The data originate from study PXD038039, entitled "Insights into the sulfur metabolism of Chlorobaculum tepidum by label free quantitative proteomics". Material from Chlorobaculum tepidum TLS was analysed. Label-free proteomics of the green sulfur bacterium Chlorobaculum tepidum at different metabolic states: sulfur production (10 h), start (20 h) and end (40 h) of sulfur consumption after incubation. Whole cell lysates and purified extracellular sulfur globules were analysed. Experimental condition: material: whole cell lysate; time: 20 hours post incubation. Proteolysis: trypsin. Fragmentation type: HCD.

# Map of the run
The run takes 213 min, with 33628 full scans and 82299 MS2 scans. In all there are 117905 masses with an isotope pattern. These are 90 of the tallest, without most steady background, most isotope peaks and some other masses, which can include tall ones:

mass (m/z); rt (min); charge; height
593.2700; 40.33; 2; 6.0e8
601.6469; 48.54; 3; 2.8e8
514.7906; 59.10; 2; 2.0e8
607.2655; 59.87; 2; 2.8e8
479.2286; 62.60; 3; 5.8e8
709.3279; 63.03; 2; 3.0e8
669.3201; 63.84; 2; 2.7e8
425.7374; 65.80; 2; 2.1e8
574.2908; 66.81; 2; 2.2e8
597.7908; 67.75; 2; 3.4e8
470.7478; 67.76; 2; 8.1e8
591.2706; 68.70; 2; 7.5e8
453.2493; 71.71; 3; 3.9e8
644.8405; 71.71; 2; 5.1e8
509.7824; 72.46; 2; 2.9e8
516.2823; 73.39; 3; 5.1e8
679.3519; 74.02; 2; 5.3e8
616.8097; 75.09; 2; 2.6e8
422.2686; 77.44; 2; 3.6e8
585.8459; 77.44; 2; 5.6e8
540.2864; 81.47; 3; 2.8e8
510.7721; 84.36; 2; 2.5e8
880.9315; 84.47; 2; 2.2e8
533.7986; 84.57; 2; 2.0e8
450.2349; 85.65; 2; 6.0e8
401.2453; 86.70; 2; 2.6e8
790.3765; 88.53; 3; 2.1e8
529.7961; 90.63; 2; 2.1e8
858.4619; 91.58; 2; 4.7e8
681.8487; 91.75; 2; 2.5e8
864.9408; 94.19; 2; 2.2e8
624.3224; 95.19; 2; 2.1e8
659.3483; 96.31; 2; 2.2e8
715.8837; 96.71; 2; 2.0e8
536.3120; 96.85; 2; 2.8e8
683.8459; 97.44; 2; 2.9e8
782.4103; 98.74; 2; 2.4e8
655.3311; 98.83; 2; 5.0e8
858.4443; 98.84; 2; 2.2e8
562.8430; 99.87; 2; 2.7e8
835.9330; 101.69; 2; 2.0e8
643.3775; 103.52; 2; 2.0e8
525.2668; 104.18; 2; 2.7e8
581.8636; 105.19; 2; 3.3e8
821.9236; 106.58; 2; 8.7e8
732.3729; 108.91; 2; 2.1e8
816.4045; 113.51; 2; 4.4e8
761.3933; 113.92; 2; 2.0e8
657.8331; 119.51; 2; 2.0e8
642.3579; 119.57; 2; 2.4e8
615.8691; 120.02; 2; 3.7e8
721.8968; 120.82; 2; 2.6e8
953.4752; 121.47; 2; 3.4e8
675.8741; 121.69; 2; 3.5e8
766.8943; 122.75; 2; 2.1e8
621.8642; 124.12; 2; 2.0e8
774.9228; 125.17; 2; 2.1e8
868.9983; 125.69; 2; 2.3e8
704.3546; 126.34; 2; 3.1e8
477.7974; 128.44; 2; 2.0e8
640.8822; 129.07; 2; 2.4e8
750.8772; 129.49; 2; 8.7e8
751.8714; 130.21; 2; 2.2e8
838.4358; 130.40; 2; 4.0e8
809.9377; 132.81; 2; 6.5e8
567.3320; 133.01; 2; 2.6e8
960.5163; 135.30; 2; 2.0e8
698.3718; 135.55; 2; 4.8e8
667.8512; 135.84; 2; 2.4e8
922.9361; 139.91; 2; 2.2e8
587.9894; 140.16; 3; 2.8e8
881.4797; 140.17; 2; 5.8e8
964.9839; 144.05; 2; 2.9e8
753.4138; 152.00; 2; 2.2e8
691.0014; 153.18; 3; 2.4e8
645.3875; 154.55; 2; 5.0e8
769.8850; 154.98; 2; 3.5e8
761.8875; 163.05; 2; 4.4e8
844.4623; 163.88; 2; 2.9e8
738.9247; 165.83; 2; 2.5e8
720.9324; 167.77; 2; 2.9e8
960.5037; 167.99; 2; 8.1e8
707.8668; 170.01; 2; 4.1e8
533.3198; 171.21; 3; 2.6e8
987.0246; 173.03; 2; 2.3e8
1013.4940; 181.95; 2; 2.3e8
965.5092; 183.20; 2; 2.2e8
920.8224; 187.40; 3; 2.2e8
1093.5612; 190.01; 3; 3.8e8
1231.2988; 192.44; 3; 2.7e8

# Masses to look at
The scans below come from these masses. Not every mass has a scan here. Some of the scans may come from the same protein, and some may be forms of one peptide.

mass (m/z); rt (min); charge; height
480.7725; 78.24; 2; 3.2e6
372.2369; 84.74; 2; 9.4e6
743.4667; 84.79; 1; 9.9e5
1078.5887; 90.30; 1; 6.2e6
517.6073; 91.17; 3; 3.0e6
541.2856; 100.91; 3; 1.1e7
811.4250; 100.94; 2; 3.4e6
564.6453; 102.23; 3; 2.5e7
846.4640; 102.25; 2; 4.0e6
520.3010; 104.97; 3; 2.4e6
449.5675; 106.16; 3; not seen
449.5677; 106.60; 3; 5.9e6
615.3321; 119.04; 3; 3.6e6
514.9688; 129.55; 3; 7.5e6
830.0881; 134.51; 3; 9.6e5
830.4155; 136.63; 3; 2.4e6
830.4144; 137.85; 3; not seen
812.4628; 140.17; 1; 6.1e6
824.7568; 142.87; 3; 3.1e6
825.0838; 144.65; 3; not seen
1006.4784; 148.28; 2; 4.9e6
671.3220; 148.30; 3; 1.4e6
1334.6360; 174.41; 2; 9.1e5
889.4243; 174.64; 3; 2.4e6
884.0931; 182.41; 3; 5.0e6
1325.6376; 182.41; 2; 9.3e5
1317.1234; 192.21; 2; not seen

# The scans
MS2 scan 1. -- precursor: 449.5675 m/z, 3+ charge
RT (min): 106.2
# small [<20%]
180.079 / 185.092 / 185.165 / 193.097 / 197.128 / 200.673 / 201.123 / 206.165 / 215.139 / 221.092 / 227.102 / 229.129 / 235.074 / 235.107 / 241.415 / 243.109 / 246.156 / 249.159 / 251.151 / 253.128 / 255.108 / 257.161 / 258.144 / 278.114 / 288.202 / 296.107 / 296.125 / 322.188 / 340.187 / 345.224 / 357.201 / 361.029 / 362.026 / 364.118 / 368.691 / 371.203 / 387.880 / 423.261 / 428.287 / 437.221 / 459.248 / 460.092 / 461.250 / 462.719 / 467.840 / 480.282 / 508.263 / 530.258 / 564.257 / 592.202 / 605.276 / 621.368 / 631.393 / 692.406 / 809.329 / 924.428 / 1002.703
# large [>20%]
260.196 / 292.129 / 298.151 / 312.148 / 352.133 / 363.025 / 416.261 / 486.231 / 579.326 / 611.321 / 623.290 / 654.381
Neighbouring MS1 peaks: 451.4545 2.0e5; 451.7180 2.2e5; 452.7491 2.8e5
Top hit: DRVDHIMGYLK (0.99)
From: Phosphoribosylformylglycinamidine cyclo-ligase (purM, Q8KG74)
Identified fragments: b4-NH3++ = 235.107, b2-NH3 = 255.108, y2 = 260.196, b5++ = 312.148, int(MGY) = 352.133, b6++ = 368.691, b3 = 371.203, y3 = 423.261, b8++ = 462.719, y4 = 480.282, b4 = 486.231, int(RVDH) = 508.263, b5-H2O = 605.276, y5 = 611.321, b5 = 623.290, b8 = 924.428
Probably co-isolated: KVLSPELYAVAR, 3+, precursor 449.27. Ions: y2 = 246.156, y3 = 345.224, y4 = 416.261, b4 = 428.287, y5 = 579.326, b6 = 654.381, y6 = 692.406

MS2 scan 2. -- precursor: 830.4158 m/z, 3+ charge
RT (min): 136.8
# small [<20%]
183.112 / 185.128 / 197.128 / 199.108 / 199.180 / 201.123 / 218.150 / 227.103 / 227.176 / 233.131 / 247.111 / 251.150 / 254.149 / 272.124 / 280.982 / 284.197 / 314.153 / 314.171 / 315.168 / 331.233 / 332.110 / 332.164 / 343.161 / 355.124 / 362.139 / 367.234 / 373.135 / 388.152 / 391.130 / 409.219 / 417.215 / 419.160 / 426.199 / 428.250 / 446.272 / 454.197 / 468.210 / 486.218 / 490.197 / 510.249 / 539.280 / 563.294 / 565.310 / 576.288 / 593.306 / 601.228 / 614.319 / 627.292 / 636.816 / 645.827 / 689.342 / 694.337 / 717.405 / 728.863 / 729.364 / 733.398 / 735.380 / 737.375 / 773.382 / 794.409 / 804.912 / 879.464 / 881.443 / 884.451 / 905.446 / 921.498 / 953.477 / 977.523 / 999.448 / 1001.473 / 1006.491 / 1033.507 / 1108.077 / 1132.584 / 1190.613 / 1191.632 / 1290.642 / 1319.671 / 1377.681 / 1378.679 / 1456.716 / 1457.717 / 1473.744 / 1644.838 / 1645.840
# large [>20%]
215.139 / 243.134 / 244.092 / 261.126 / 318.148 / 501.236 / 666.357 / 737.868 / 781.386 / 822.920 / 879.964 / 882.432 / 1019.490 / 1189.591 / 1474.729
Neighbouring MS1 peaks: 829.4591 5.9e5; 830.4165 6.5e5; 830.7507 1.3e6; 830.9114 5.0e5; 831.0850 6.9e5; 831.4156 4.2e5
Top hit: IEAGDVM[+15.9949]IGLPSTGLHTN[+0.9840]GYSLAR (0.99)
From: Phosphoribosylformylglycinamidine cyclo-ligase (purM, Q8KG74)
Identified fragments: int(SL-H2O) = 183.112, int(LA) = 185.128, int(SL) = 201.123, a2 = 215.139, int(M[+15.9949]I-CO) = 233.131, b2 = 243.134, int(AGD) = 244.092, int(VM[+15.9949]) = 247.111, int(LH) = 251.150, int(M[+15.9949]I) = 261.126, int(GDV) = 272.124, int(IGL) = 284.197, b3 = 314.171, int(M[+15.9949]IG) = 318.148, int(AGDV) = 343.161, int(DVM[+15.9949]) = 362.139, int(EAGD) = 373.135, int(TGLH) = 409.219, int(VM[+15.9949]IG) = 417.215, int(GDVM[+15.9949]) = 419.160, y4 = 446.272, b5-H2O = 468.210, b5 = 486.218, y9++ = 510.249, int(PSTGLH) = 593.306, y12-H2O++ = 636.816, y12++ = 645.827, y6 = 666.357, y13++ = 689.342, y14-H2O++ = 728.863, y14-H2O++ 13C = 729.364, y14++ = 737.868, y7 = 781.386, y15++ = 794.409, y16++ = 822.920, y17++ = 879.464, y8 = 882.432, y9-H2O = 1001.473, y9 = 1019.490, y10 = 1132.584, y11 = 1189.591, y12 = 1290.642, y13 = 1377.681, y13 13C = 1378.679, y14-H2O = 1456.716, y14-H2O 13C = 1457.717, y14 = 1474.729, y16 = 1644.838, y16 13C = 1645.840

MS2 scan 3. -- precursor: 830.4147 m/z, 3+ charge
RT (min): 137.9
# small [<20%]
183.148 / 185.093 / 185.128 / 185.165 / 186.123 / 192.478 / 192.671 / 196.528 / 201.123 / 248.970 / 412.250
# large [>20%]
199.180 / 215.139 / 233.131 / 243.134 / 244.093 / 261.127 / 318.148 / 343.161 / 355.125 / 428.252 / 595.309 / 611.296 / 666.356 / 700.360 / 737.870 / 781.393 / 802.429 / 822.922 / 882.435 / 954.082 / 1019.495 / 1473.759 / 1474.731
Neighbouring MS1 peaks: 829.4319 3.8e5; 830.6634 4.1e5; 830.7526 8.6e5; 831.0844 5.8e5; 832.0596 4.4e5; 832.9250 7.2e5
Same precursor as scan 2. Shared peaks include scan 2's b2, y6, y7, y8, y9, y14, y14++ and y16++.
Top hit: IEAGDVM[+15.9949]IGLPSTGLHTN[+0.9840]GYSLAR (0.90)
From: Phosphoribosylformylglycinamidine cyclo-ligase (purM, Q8KG74)
Identified fragments: int(PS) = 185.093, int(LA) = 185.128, int(SL) = 201.123, a2 = 215.139, int(M[+15.9949]I-CO) = 233.131, b2 = 243.134, int(AGD) = 244.093, int(M[+15.9949]I) = 261.127, int(M[+15.9949]IG) = 318.148, int(AGDV) = 343.161, y11++ = 595.309, y6 = 666.356, y14++ = 737.870, y7 = 781.393, y16++ = 822.922, y8 = 882.435, y9 = 1019.495, y14 = 1474.731

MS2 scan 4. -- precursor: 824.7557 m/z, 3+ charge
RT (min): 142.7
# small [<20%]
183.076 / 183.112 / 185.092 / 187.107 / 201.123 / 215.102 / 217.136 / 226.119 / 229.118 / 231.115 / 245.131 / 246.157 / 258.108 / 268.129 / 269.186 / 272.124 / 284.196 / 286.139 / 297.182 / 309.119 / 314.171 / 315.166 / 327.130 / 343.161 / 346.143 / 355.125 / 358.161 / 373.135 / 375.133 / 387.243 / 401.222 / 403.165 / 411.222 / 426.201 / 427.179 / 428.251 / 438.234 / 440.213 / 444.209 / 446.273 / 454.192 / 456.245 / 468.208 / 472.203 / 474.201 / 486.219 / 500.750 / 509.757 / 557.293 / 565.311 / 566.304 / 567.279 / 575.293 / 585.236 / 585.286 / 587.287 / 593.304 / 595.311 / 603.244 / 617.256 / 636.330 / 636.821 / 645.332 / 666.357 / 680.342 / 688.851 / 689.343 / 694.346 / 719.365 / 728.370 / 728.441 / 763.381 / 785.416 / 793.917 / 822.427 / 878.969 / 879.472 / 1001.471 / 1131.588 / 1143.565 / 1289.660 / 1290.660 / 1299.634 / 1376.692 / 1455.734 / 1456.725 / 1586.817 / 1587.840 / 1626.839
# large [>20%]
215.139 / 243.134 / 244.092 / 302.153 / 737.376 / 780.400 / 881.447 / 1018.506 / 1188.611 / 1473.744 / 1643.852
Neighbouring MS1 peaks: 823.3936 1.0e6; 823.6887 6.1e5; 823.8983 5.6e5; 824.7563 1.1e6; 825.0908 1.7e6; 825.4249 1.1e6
Relative to scan 2, this peptide measures about 16.98 Da lighter. Shared peaks include that scan's b2, b3, b5, y4 and y6.
Top hit: IEAGDVMIGLPSTGLHTNGYSLAR (0.99)
From: Phosphoribosylformylglycinamidine cyclo-ligase (purM, Q8KG74)
Identified fragments: int(SL-H2O) = 183.112, int(PS) = 185.092, int(DV-CO) = 187.107, int(SL) = 201.123, int(DV) = 215.102, a2 = 215.139, int(MI-CO) = 217.136, int(VM) = 231.115, b2 = 243.134, int(AGD) = 244.092, int(MI) = 245.131, y2 = 246.157, int(EAG) = 258.108, int(PST-H2O) = 268.129, int(GDV) = 272.124, int(IGL) = 284.196, int(PST) = 286.139, int(MIG) = 302.153, b3 = 314.171, int(AGDV) = 343.161, int(DVM) = 346.143, int(EAGD) = 373.135, int(VMIG) = 401.222, int(GDVM) = 403.165, y4 = 446.273, int(PSTGL) = 456.245, b5-H2O = 468.208, b5 = 486.219, y9-H2O++ = 500.750, y9++ = 509.757, y10-H2O++ = 557.293, y10++ = 566.304, b6-H2O = 567.279, b6 = 585.286, int(PSTGLH) = 593.304, y12-H2O++ = 636.330, y12-NH3++ = 636.821, y12++ = 645.332, y6 = 666.357, y13-NH3++ = 680.342, y13++ = 688.851, y14-H2O++ = 728.370, y14++ = 737.376, y7 = 780.400, y15++ = 793.917, y16++ = 822.427, y17++ = 878.969, y8 = 881.447, y9-NH3 = 1001.471, y9 = 1018.506, y10 = 1131.588, y11 = 1188.611, y12 = 1289.660, y12 13C = 1290.660, y13 = 1376.692, y14-H2O = 1455.734, y14-NH3 = 1456.725, y14 = 1473.744, y15 = 1586.817, y16 = 1643.852

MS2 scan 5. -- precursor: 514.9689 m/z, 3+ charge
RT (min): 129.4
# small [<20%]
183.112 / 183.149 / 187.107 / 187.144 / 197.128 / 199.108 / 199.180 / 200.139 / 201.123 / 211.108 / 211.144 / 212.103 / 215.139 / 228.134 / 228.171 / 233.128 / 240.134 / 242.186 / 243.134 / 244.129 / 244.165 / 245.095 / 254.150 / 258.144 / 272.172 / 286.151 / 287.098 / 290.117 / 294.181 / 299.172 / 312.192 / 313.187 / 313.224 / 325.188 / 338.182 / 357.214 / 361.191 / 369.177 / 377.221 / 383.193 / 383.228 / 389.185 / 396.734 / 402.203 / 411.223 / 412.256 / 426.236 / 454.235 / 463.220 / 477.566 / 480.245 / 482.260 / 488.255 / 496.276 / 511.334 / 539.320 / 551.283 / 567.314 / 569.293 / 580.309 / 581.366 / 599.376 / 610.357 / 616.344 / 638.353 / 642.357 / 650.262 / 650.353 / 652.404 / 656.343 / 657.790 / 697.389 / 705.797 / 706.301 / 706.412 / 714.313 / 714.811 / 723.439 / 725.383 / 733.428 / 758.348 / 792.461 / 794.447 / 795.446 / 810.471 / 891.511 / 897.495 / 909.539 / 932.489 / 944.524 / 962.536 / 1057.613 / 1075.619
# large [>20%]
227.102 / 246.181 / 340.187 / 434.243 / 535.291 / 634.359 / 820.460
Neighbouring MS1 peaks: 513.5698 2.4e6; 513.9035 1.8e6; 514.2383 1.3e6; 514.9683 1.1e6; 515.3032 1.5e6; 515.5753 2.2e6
Top hit: LKPEIAASVVTGMVK (0.99)
From: Phosphoribosylformylglycinamidine cyclo-ligase (purM, Q8KG74)
Identified fragments: int(VT-H2O) = 183.112, int(SV) = 187.107, int(PE-CO) = 199.108, int(VT) = 201.123, int(EI-CO) = 215.139, int(PE) = 227.102, y2-H2O = 228.171, int(ASV-H2O) = 240.134, b2 = 242.186, int(EI) = 243.134, y2 = 246.181, int(ASV) = 258.144, int(TGM) = 290.117, int(PEI) = 340.187, int(ASVV) = 357.214, y3 = 377.221, int(VTGM) = 389.185, b8-H2O++ = 396.734, int(PEIA) = 411.223, y4 = 434.243, int(PEIAA) = 482.260, y5 = 535.291, int(PEIAAS) = 569.293, b5 = 581.366, y6-H2O = 616.344, y6 = 634.359, y13-H2O++ = 642.357, b6 = 652.404, b7-NH3 = 706.412, b7 = 723.439, y7 = 733.428, b8-H2O = 792.461, b8 = 810.471, y8 = 820.460, b9 = 909.539, y10-H2O = 944.524, y10 = 962.536, y11-H2O = 1057.613, y11 = 1075.619

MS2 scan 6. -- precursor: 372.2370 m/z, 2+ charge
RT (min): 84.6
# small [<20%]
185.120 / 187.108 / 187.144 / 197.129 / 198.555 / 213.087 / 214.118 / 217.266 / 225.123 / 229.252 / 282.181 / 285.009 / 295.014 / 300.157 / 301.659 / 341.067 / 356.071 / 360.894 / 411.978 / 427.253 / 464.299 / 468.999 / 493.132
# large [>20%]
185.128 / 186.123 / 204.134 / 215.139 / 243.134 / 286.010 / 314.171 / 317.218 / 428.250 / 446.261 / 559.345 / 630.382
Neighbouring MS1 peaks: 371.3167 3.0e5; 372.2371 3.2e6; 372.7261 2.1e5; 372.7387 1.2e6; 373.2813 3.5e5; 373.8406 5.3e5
Top hit: IAIELGK (0.99)
From: Phosphoribosylformylglycinamidine cyclo-ligase (purM, Q8KG74)
Identified fragments: b2 = 185.128, y2-H2O = 186.123, y2-NH3 = 187.108, y2 = 204.134, int(IE-CO) = 215.139, int(IE-H2O) = 225.123, int(IE) = 243.134, int(ELG) = 300.157, int(AIE) = 314.171, y3 = 317.218, b4 = 427.253, y4-H2O = 428.250, y4 = 446.261, y5 = 559.345, y6 = 630.382

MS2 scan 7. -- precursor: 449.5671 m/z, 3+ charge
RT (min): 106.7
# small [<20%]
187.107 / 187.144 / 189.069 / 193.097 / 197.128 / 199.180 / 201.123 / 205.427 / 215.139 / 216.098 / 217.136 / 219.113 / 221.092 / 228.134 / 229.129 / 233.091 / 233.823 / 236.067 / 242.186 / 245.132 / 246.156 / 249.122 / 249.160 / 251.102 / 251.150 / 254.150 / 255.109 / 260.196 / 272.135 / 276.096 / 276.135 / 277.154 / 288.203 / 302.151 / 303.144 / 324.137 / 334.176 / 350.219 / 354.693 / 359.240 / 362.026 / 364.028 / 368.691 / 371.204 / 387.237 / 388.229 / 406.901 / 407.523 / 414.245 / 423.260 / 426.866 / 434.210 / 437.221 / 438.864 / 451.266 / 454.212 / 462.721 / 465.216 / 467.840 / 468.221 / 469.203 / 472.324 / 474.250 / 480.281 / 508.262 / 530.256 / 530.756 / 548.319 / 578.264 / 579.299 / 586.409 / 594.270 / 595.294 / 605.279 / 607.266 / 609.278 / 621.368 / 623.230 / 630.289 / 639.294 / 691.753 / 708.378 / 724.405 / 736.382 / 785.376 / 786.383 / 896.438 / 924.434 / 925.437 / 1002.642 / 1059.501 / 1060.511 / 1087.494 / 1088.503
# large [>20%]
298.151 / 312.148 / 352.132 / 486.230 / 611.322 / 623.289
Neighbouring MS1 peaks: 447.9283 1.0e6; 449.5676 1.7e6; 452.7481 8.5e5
Same precursor as scan 1. Recurring here: that scan's b5++, b6++, b8, b8++, y2, y3, y4 and y5.
Top hit: DRVDHIMGYLK (0.99)
From: Phosphoribosylformylglycinamidine cyclo-ligase (purM, Q8KG74)
Identified fragments: int(MG) = 189.069, int(GY-CO) = 193.097, int(IM-CO) = 217.136, int(GY) = 221.092, y2-H2O = 242.186, int(IM) = 245.132, int(YL-CO) = 249.160, int(HI) = 251.150, b2-NH3 = 255.109, y2 = 260.196, b2 = 272.135, int(YL) = 277.154, int(IMG) = 302.151, b5-H2O++ = 303.144, b5++ = 312.148, int(GYL) = 334.176, int(MGY) = 352.132, b6++ = 368.691, b3 = 371.204, y3 = 423.260, b7++ = 434.210, b8-NH3++ = 454.212, b8++ = 462.721, int(IMGY) = 465.216, b4-H2O = 468.221, b4-NH3 = 469.203, y4 = 480.281, b4 = 486.230, int(RVDH) = 508.262, a5 = 595.294, b5-H2O = 605.279, y5 = 611.322, b5 = 623.289, y6 = 724.405, a8 = 896.438, b8 = 924.434, b8 13C = 925.437, a9 = 1059.501, a9 13C = 1060.511, b9 = 1087.494

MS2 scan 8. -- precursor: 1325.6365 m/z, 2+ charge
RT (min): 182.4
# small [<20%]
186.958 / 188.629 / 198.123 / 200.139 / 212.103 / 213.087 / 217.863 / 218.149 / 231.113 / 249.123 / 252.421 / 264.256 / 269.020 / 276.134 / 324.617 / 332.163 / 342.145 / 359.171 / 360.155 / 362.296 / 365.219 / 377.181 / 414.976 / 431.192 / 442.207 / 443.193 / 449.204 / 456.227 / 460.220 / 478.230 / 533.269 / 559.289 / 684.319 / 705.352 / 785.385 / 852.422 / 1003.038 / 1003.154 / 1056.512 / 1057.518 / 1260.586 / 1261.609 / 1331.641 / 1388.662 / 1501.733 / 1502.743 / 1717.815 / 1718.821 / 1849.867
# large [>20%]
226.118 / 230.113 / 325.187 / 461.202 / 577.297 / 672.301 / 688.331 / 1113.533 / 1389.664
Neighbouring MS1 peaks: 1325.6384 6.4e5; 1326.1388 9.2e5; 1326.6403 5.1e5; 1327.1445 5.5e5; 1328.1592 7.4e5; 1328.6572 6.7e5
Top hit: QTFTPQVMTDIGAFGGFFQPDFAK (0.99)
From: Phosphoribosylformylglycinamidine cyclo-ligase (purM, Q8KG74)
Identified fragments: int(PQ-CO) = 198.123, y2-H2O = 200.139, b2-H2O = 212.103, b2-NH3 = 213.087, y2 = 218.149, int(PQ) = 226.118, b2 = 230.113, int(TF-H2O) = 231.113, int(TF) = 249.123, int(FQ) = 276.134, int(PQV) = 325.187, int(VMT) = 332.163, b3-H2O = 359.171, b3-NH3 = 360.155, y3 = 365.219, b3 = 377.181, int(PDFA) = 431.192, int(PQVM) = 456.227, b4-H2O = 460.220, b4-NH3 = 461.202, b4 = 478.230, y5-H2O = 559.289, y5 = 577.297, int(PQVMTD) = 672.301, y6-NH3 = 688.331, y6 = 705.352, b7-NH3 = 785.385, y7 = 852.422, y9 = 1056.512, y9 13C = 1057.518, y10 = 1113.533, y11 = 1260.586, y23++ = 1261.609, y12 = 1331.641, y13 = 1388.662, y14 = 1501.733, y14 13C = 1502.743, y16 = 1717.815, y16 13C = 1718.821

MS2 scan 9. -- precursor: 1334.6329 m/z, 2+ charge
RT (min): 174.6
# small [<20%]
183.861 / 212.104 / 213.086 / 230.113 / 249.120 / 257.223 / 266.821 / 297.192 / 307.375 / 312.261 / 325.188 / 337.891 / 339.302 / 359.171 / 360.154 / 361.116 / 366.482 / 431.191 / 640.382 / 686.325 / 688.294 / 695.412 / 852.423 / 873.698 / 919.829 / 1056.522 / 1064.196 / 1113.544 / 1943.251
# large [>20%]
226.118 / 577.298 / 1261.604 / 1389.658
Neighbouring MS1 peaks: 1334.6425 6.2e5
Top hit: QTFTPQVM[+15.9949]TDIGAFGGFFQPDFAK at M+2 (0.60)
From: Phosphoribosylformylglycinamidine cyclo-ligase (purM, Q8KG74), if the peptide is right
Identified fragments: b2-H2O = 212.104, b2-NH3 = 213.086, int(PQ) = 226.118, b2 = 230.113, int(PQV) = 325.188, b3-H2O = 359.171, b3-NH3 = 360.154, int(PDFA) = 431.191, y5 = 577.298, b6-NH3 = 686.325, int(PQVM[+15.9949]TD) = 688.294, y7 = 852.423, y9 = 1056.522, y10 = 1113.544, b13-NH3 = 1389.658

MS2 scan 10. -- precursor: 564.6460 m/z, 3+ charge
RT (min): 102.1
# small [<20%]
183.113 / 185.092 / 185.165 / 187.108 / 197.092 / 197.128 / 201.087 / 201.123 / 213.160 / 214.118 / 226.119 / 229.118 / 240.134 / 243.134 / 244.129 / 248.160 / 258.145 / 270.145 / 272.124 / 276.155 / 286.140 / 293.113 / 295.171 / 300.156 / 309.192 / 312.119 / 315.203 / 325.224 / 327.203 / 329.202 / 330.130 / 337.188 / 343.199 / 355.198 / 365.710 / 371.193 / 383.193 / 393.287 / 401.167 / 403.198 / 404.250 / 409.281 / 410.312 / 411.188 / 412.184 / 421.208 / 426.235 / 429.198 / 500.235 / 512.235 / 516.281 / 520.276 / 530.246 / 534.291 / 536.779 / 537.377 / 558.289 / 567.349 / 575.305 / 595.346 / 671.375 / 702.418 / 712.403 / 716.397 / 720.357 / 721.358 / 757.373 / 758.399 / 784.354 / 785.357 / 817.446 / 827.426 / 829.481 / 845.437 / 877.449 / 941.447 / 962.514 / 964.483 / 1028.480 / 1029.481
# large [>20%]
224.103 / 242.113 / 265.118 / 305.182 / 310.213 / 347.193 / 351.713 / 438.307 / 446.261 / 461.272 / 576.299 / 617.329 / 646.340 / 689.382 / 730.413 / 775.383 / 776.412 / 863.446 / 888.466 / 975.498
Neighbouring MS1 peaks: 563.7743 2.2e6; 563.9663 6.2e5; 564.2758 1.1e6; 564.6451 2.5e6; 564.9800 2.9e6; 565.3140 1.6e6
Top hit: YEKPVLVSSIDGVGTK (0.99)
From: Phosphoribosylformylglycinamidine cyclo-ligase (purM, Q8KG74)
Identified fragments: int(GVG) = 214.118, int(VGT-H2O) = 240.134, y2 = 248.160, int(VGT) = 258.145, a2 = 265.118, int(DGV) = 272.124, int(IDG) = 286.140, b2 = 293.113, y3 = 305.182, int(PVL) = 310.213, int(KPV) = 325.224, int(EKP-H2O) = 337.188, int(EKP) = 355.198, b6++ = 365.710, b3-H2O = 403.198, y4 = 404.250, int(PVLV) = 409.281, b3 = 421.208, int(KPVL) = 438.307, y5 = 461.272, y6-H2O = 558.289, y6 = 576.299, b5 = 617.329, y7-H2O = 671.375, y7 = 689.382, a6 = 702.418, b6-H2O = 712.403, b6 = 730.413, y8-H2O = 758.399, y8 = 776.412, b7 = 829.481, y9-H2O = 845.437, y9 = 863.446, y10 = 962.514

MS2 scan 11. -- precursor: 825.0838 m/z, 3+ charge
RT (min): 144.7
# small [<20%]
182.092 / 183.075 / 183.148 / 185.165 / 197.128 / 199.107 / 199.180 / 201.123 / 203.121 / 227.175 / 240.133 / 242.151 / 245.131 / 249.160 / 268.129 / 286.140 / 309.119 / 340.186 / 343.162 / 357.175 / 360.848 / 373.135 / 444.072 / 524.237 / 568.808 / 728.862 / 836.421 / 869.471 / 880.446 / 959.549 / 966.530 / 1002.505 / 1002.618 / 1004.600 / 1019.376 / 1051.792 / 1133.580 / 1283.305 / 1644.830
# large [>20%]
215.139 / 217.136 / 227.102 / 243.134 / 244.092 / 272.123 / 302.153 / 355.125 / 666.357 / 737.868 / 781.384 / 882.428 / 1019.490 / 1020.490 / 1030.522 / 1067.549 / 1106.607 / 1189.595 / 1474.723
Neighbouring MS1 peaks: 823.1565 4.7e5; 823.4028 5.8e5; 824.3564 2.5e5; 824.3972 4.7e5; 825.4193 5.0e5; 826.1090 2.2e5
Against scan 4, the neutral mass is about 0.98 Da heavier. Recurring here: scan 4's b2 and y6. Shifted by that mass: scan 4's y7 to 781.384, y8 to 882.428, y9 to 1019.490, y11 to 1189.595, y14 to 1474.723.
Top hit: IEAGDVMIGLPSTGLHTN[+0.9840]GYSLAR (0.90)
From: Phosphoribosylformylglycinamidine cyclo-ligase (purM, Q8KG74)
Identified fragments: int(SL) = 201.123, a2 = 215.139, int(MI-CO) = 217.136, b2 = 243.134, int(AGD) = 244.092, int(MI) = 245.131, int(PST-H2O) = 268.129, int(GDV) = 272.123, int(PST) = 286.140, int(MIG) = 302.153, int(AGDV) = 343.162, int(EAGD) = 373.135, y6 = 666.357, y14-H2O++ = 728.862, y14++ = 737.868, y7 = 781.384, y8 = 882.428, y9 = 1019.490, y9 13C = 1020.490, y11 = 1189.595, y14 = 1474.723, y16 = 1644.830

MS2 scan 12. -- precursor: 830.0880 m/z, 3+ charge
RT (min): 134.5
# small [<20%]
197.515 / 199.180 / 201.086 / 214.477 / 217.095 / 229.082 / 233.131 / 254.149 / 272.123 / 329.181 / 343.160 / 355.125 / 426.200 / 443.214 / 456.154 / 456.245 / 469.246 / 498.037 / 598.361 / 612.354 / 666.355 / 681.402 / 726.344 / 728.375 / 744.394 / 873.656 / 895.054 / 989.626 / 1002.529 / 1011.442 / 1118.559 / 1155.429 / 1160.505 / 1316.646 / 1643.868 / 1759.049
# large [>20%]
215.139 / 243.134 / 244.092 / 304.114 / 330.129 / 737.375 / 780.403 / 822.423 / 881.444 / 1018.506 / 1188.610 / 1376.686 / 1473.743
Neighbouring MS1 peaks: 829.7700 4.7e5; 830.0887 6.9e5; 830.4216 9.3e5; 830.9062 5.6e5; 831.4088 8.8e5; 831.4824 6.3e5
Compared with scan 3, the neutral mass is about 0.98 Da lighter. The peaks in common include that scan's b2 and y6. Shifted by that mass, divided by the ion's charge: scan 3's y7 to 780.403, y8 to 881.444, y9 to 1018.506, y14 to 1473.743, y14++ to 737.375.
Top hit: IEAGDVM[+15.9949]IGLPSTGLHTNGYSLAR (0.90)
From: Phosphoribosylformylglycinamidine cyclo-ligase (purM, Q8KG74)
Identified fragments: int(EA) = 201.086, a2 = 215.139, b2 = 243.134, int(AGD) = 244.092, int(GDV) = 272.123, int(AGDV) = 343.160, int(PSTGL) = 456.245, y6 = 666.355, y14-H2O++ = 728.375, y14++ = 737.375, y7 = 780.403, y16++ = 822.423, y8 = 881.444, y9 = 1018.506, y11 = 1188.610, y13 = 1376.686, y14 = 1473.743, y16 = 1643.868

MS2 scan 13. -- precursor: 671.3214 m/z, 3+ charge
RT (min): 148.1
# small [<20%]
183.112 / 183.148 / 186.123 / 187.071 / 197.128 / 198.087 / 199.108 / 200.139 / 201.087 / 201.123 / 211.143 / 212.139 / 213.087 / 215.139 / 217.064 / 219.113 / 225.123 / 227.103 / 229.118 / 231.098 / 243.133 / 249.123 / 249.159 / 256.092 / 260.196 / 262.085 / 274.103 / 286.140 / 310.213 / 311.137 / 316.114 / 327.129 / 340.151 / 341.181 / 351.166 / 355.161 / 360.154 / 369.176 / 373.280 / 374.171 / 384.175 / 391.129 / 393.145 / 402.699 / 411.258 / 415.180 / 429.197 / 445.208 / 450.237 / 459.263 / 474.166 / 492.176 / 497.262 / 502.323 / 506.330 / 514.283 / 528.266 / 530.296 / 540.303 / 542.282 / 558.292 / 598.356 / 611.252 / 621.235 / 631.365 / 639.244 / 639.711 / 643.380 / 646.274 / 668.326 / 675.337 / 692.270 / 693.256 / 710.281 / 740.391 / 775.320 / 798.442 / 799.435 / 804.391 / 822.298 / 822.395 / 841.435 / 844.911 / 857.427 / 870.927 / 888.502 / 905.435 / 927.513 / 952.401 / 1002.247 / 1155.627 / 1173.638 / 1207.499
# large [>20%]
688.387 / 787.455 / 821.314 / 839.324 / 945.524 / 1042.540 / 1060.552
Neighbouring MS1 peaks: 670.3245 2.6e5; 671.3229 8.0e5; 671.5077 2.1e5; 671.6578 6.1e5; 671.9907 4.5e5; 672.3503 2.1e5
Top hit: M[+15.9949]NETFAELDGTVGEELLK (0.99)
From: Phosphoribosylformylglycinamidine cyclo-ligase (purM, Q8KG74)
Identified fragments: int(TV-H2O) = 183.112, int(GE) = 187.071, b2-CH4SO = 198.087, int(AE) = 201.087, int(TV) = 201.123, int(ET-H2O) = 213.087, int(EL-CO) = 215.139, int(FA) = 219.113, int(EL-H2O) = 225.123, int(LD) = 229.118, int(ET) = 231.098, int(EL) = 243.133, int(TF) = 249.123, int(DGT-H2O) = 256.092, y2 = 260.196, b2 = 262.085, int(DGT) = 274.103, int(LDG) = 286.140, int(GEE) = 316.114, b3-CH4SO = 327.129, y3 = 373.280, b3 = 391.129, int(ELDG) = 415.180, int(AELD) = 429.197, b4-H2O = 474.166, b4 = 492.176, y4 = 502.323, a5 = 611.252, b5-H2O = 621.235, y5 = 631.365, b5 = 639.244, y6 = 688.387, b6-H2O = 692.270, b6-NH3 = 693.256, b6 = 710.281, b7-CH4SO = 775.320, y7 = 787.455, b7-H2O = 821.314, b7-NH3 = 822.298, b7 = 839.324, y8 = 888.502, y9-H2O = 927.513, y9 = 945.524, b8 = 952.401, y10-H2O = 1042.540, y10 = 1060.552, y11-H2O = 1155.627, y11 = 1173.638, b11-H2O = 1207.499

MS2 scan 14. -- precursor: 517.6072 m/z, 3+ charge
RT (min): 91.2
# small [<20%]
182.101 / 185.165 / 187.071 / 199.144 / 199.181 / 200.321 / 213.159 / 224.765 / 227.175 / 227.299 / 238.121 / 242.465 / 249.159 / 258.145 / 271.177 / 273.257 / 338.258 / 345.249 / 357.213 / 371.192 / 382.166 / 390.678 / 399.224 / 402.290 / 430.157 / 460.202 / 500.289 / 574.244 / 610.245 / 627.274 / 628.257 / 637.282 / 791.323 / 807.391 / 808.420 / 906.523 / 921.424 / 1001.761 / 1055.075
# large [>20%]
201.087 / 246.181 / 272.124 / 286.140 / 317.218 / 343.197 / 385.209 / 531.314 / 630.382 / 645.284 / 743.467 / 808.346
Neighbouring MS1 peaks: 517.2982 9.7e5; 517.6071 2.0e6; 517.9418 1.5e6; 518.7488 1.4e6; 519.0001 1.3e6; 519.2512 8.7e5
Top hit: SKDENAYIVGEVVK (0.99)
From: Phosphoribosylformylglycinamidine cyclo-ligase (purM, Q8KG74)
Identified fragments: int(IV-CO) = 185.165, int(GE) = 187.071, int(VV) = 199.144, int(IV) = 213.159, y2 = 246.181, int(VGE) = 286.140, y3 = 345.249, int(VGEV) = 385.209, int(IVGE) = 399.224, int(DENA) = 430.157, b4 = 460.202, y5 = 531.314, b5 = 574.244, b6-H2O = 627.274, b6-NH3 = 628.257, y6 = 630.382, b6 = 645.284, y7 = 743.467, b7-NH3 = 791.323, b7 = 808.346, y8 = 906.523, b8 = 921.424

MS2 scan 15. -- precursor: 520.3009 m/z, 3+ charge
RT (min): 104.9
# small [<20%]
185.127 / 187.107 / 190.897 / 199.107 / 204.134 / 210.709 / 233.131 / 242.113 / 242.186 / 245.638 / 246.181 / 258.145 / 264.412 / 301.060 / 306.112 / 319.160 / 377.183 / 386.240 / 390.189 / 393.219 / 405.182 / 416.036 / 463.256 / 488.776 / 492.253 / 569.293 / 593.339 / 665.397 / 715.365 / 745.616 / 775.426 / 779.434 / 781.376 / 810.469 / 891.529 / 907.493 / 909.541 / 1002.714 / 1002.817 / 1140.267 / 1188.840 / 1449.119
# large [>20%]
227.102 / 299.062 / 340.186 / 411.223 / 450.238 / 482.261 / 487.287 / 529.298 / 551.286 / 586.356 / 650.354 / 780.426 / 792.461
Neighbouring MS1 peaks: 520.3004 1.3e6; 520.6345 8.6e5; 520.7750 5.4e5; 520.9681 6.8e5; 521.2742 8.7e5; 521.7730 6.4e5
Relative to scan 5, this peptide measures about 16.00 Da heavier. Shared peaks include scan 5's b2, b8, b9 and y2. Moved by the same mass: that scan's y3 to 393.219, y4 to 450.238, y5 to 551.286, y6 to 650.354.
Top hit: LKPEIAASVVTGM[+15.9949]VK (0.99)
From: Phosphoribosylformylglycinamidine cyclo-ligase (purM, Q8KG74)
Identified fragments: b2 = 242.186, y2 = 246.181, int(ASV) = 258.145, int(TGM[+15.9949]) = 306.112, int(PEI) = 340.186, y4-CH4SO = 386.240, y3 = 393.219, int(VTGM[+15.9949]) = 405.182, int(PEIA) = 411.223, y4 = 450.238, int(PEIAA) = 482.261, y5-CH4SO = 487.287, y5 = 551.286, int(PEIAAS) = 569.293, y6-CH4SO = 586.356, y6 = 650.354, b8-H2O = 792.461, b8 = 810.469, b9-H2O = 891.529, y9 = 907.493, b9 = 909.541

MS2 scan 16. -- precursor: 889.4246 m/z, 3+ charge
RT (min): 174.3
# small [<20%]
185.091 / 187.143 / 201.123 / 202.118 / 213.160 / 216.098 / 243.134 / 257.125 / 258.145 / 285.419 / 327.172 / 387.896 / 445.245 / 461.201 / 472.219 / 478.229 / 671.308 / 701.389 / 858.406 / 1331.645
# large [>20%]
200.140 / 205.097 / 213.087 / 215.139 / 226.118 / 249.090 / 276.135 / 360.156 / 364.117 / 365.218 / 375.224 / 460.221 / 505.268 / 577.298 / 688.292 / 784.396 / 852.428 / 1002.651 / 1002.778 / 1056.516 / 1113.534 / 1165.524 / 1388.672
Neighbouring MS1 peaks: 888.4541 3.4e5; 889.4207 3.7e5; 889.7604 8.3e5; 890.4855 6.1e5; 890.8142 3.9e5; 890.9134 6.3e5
Against scan 8, this peptide measures about 15.99 Da heavier. Shared peaks include that scan's b4, y3, y5, y7, y9, y10, y12 and y13.
Top hit: QTFTPQVM[+15.9949]TDIGAFGGFFQPDFAK (0.90)
From: Phosphoribosylformylglycinamidine cyclo-ligase (purM, Q8KG74)
Identified fragments: y2-H2O = 200.140, y2-NH3 = 201.123, a2 = 202.118, int(FG) = 205.097, b2-NH3 = 213.087, int(PQ) = 226.118, int(M[+15.9949]T) = 249.090, int(FQ) = 276.135, b3-NH3 = 360.156, int(M[+15.9949]TD) = 364.117, y3 = 365.218, b4-H2O = 460.221, b4-NH3 = 461.201, b4 = 478.229, y5 = 577.298, b7-H2O = 784.396, y7 = 852.428, y9 = 1056.516, y10 = 1113.534, b10 = 1165.524, y12 = 1331.645, y13 = 1388.672

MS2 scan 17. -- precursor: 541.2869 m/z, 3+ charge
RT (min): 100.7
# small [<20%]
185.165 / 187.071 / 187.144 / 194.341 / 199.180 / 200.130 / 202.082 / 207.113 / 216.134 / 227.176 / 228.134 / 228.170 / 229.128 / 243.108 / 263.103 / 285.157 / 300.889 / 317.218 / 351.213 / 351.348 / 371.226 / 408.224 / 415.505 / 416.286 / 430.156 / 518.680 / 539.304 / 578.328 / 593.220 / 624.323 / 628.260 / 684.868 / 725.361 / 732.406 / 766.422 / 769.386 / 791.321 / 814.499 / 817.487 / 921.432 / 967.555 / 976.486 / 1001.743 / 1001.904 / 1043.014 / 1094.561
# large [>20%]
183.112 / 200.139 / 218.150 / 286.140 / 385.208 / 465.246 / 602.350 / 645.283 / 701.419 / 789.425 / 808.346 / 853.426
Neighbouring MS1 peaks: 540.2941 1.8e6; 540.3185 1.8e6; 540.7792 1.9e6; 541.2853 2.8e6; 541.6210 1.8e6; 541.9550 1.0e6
Compared with scan 14, this peptide measures about 71.04 Da heavier. Recurring here: that scan's b6, b7 and b8. Moved by the same mass: scan 14's y2 to 317.218 (y3 here), y3 to 416.286 (y4 here), y5 to 602.350 (y6 here), y6 to 701.419 (y7 here), y7 to 814.499 (y8 here).
Top hit: SKDENAYIVGEVVKA (0.99)
From: Phosphoribosylformylglycinamidine cyclo-ligase (purM, Q8KG74)
Identified fragments: y2-H2O = 200.139, b2 = 216.134, y2 = 218.150, int(VGE) = 286.140, y3 = 317.218, y7++ = 351.213, int(VGEV) = 385.208, y4 = 416.286, int(DENA) = 430.156, y6 = 602.350, b6-NH3 = 628.260, b6 = 645.283, y7 = 701.419, b7-NH3 = 791.321, b7 = 808.346, y8 = 814.499, b8 = 921.432

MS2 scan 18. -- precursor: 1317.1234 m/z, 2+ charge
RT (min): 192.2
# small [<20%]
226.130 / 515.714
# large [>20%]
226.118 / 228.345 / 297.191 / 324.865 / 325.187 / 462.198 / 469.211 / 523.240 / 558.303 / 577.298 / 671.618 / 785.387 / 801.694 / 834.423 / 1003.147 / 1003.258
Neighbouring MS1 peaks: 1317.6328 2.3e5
Top hit: [-17.0265]-QTFTPQVMTDIGAFGGFFQPDFAK (0.60)
From: Phosphoribosylformylglycinamidine cyclo-ligase (purM, Q8KG74), if the peptide is right
Identified fragments: int(PQV) = 325.187, y5 = 577.298, b7 = 785.387, y7-H2O = 834.423

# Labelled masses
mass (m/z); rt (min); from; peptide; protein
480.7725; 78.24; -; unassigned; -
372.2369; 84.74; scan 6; IAIELGK; purM
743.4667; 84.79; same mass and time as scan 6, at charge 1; IAIELGK; purM
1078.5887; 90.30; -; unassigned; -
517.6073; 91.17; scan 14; SKDENAYIVGEVVK; purM
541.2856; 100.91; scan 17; SKDENAYIVGEVVKA; purM
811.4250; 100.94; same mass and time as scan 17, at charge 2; SKDENAYIVGEVVKA; purM
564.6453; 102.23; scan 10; YEKPVLVSSIDGVGTK; purM
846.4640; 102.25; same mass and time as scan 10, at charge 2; YEKPVLVSSIDGVGTK; purM
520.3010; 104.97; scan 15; LKPEIAASVVTGM[+15.9949]VK; purM
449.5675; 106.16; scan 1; DRVDHIMGYLK; purM
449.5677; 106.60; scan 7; DRVDHIMGYLK; purM
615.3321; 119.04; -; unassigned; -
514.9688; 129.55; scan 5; LKPEIAASVVTGMVK; purM
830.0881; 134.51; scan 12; IEAGDVM[+15.9949]IGLPSTGLHTNGYSLAR; purM
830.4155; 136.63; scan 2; IEAGDVM[+15.9949]IGLPSTGLHTN[+0.9840]GYSLAR; purM
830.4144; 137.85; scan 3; IEAGDVM[+15.9949]IGLPSTGLHTN[+0.9840]GYSLAR; purM
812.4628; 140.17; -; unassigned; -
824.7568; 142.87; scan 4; IEAGDVMIGLPSTGLHTNGYSLAR; purM
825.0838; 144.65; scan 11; IEAGDVMIGLPSTGLHTN[+0.9840]GYSLAR; purM
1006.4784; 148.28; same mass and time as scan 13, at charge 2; M[+15.9949]NETFAELDGTVGEELLK; purM
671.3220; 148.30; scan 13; M[+15.9949]NETFAELDGTVGEELLK; purM
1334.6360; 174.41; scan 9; QTFTPQVM[+15.9949]TDIGAFGGFFQPDFAK at M+2 (uncertain); purM, if the peptide is right
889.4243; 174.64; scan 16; QTFTPQVM[+15.9949]TDIGAFGGFFQPDFAK; purM
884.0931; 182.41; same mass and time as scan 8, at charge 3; QTFTPQVMTDIGAFGGFFQPDFAK; purM
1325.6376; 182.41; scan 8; QTFTPQVMTDIGAFGGFFQPDFAK; purM
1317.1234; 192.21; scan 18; [-17.0265]-QTFTPQVMTDIGAFGGFFQPDFAK (uncertain); purM, if the peptide is right

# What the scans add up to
- Scans 1, 2, 3, 4, 5, 6, 7, 8, 10, 11, 12, 13, 14, 15, 16 and 17: 9 peptides of Phosphoribosylformylglycinamidine cyclo-ligase (purM, Q8KG74). These scans cover residues 26-65, 68-74, 109-123, 170-193, 200-217 and 304-329 of its 329 residues. Scans 9 and 18 may belong here too.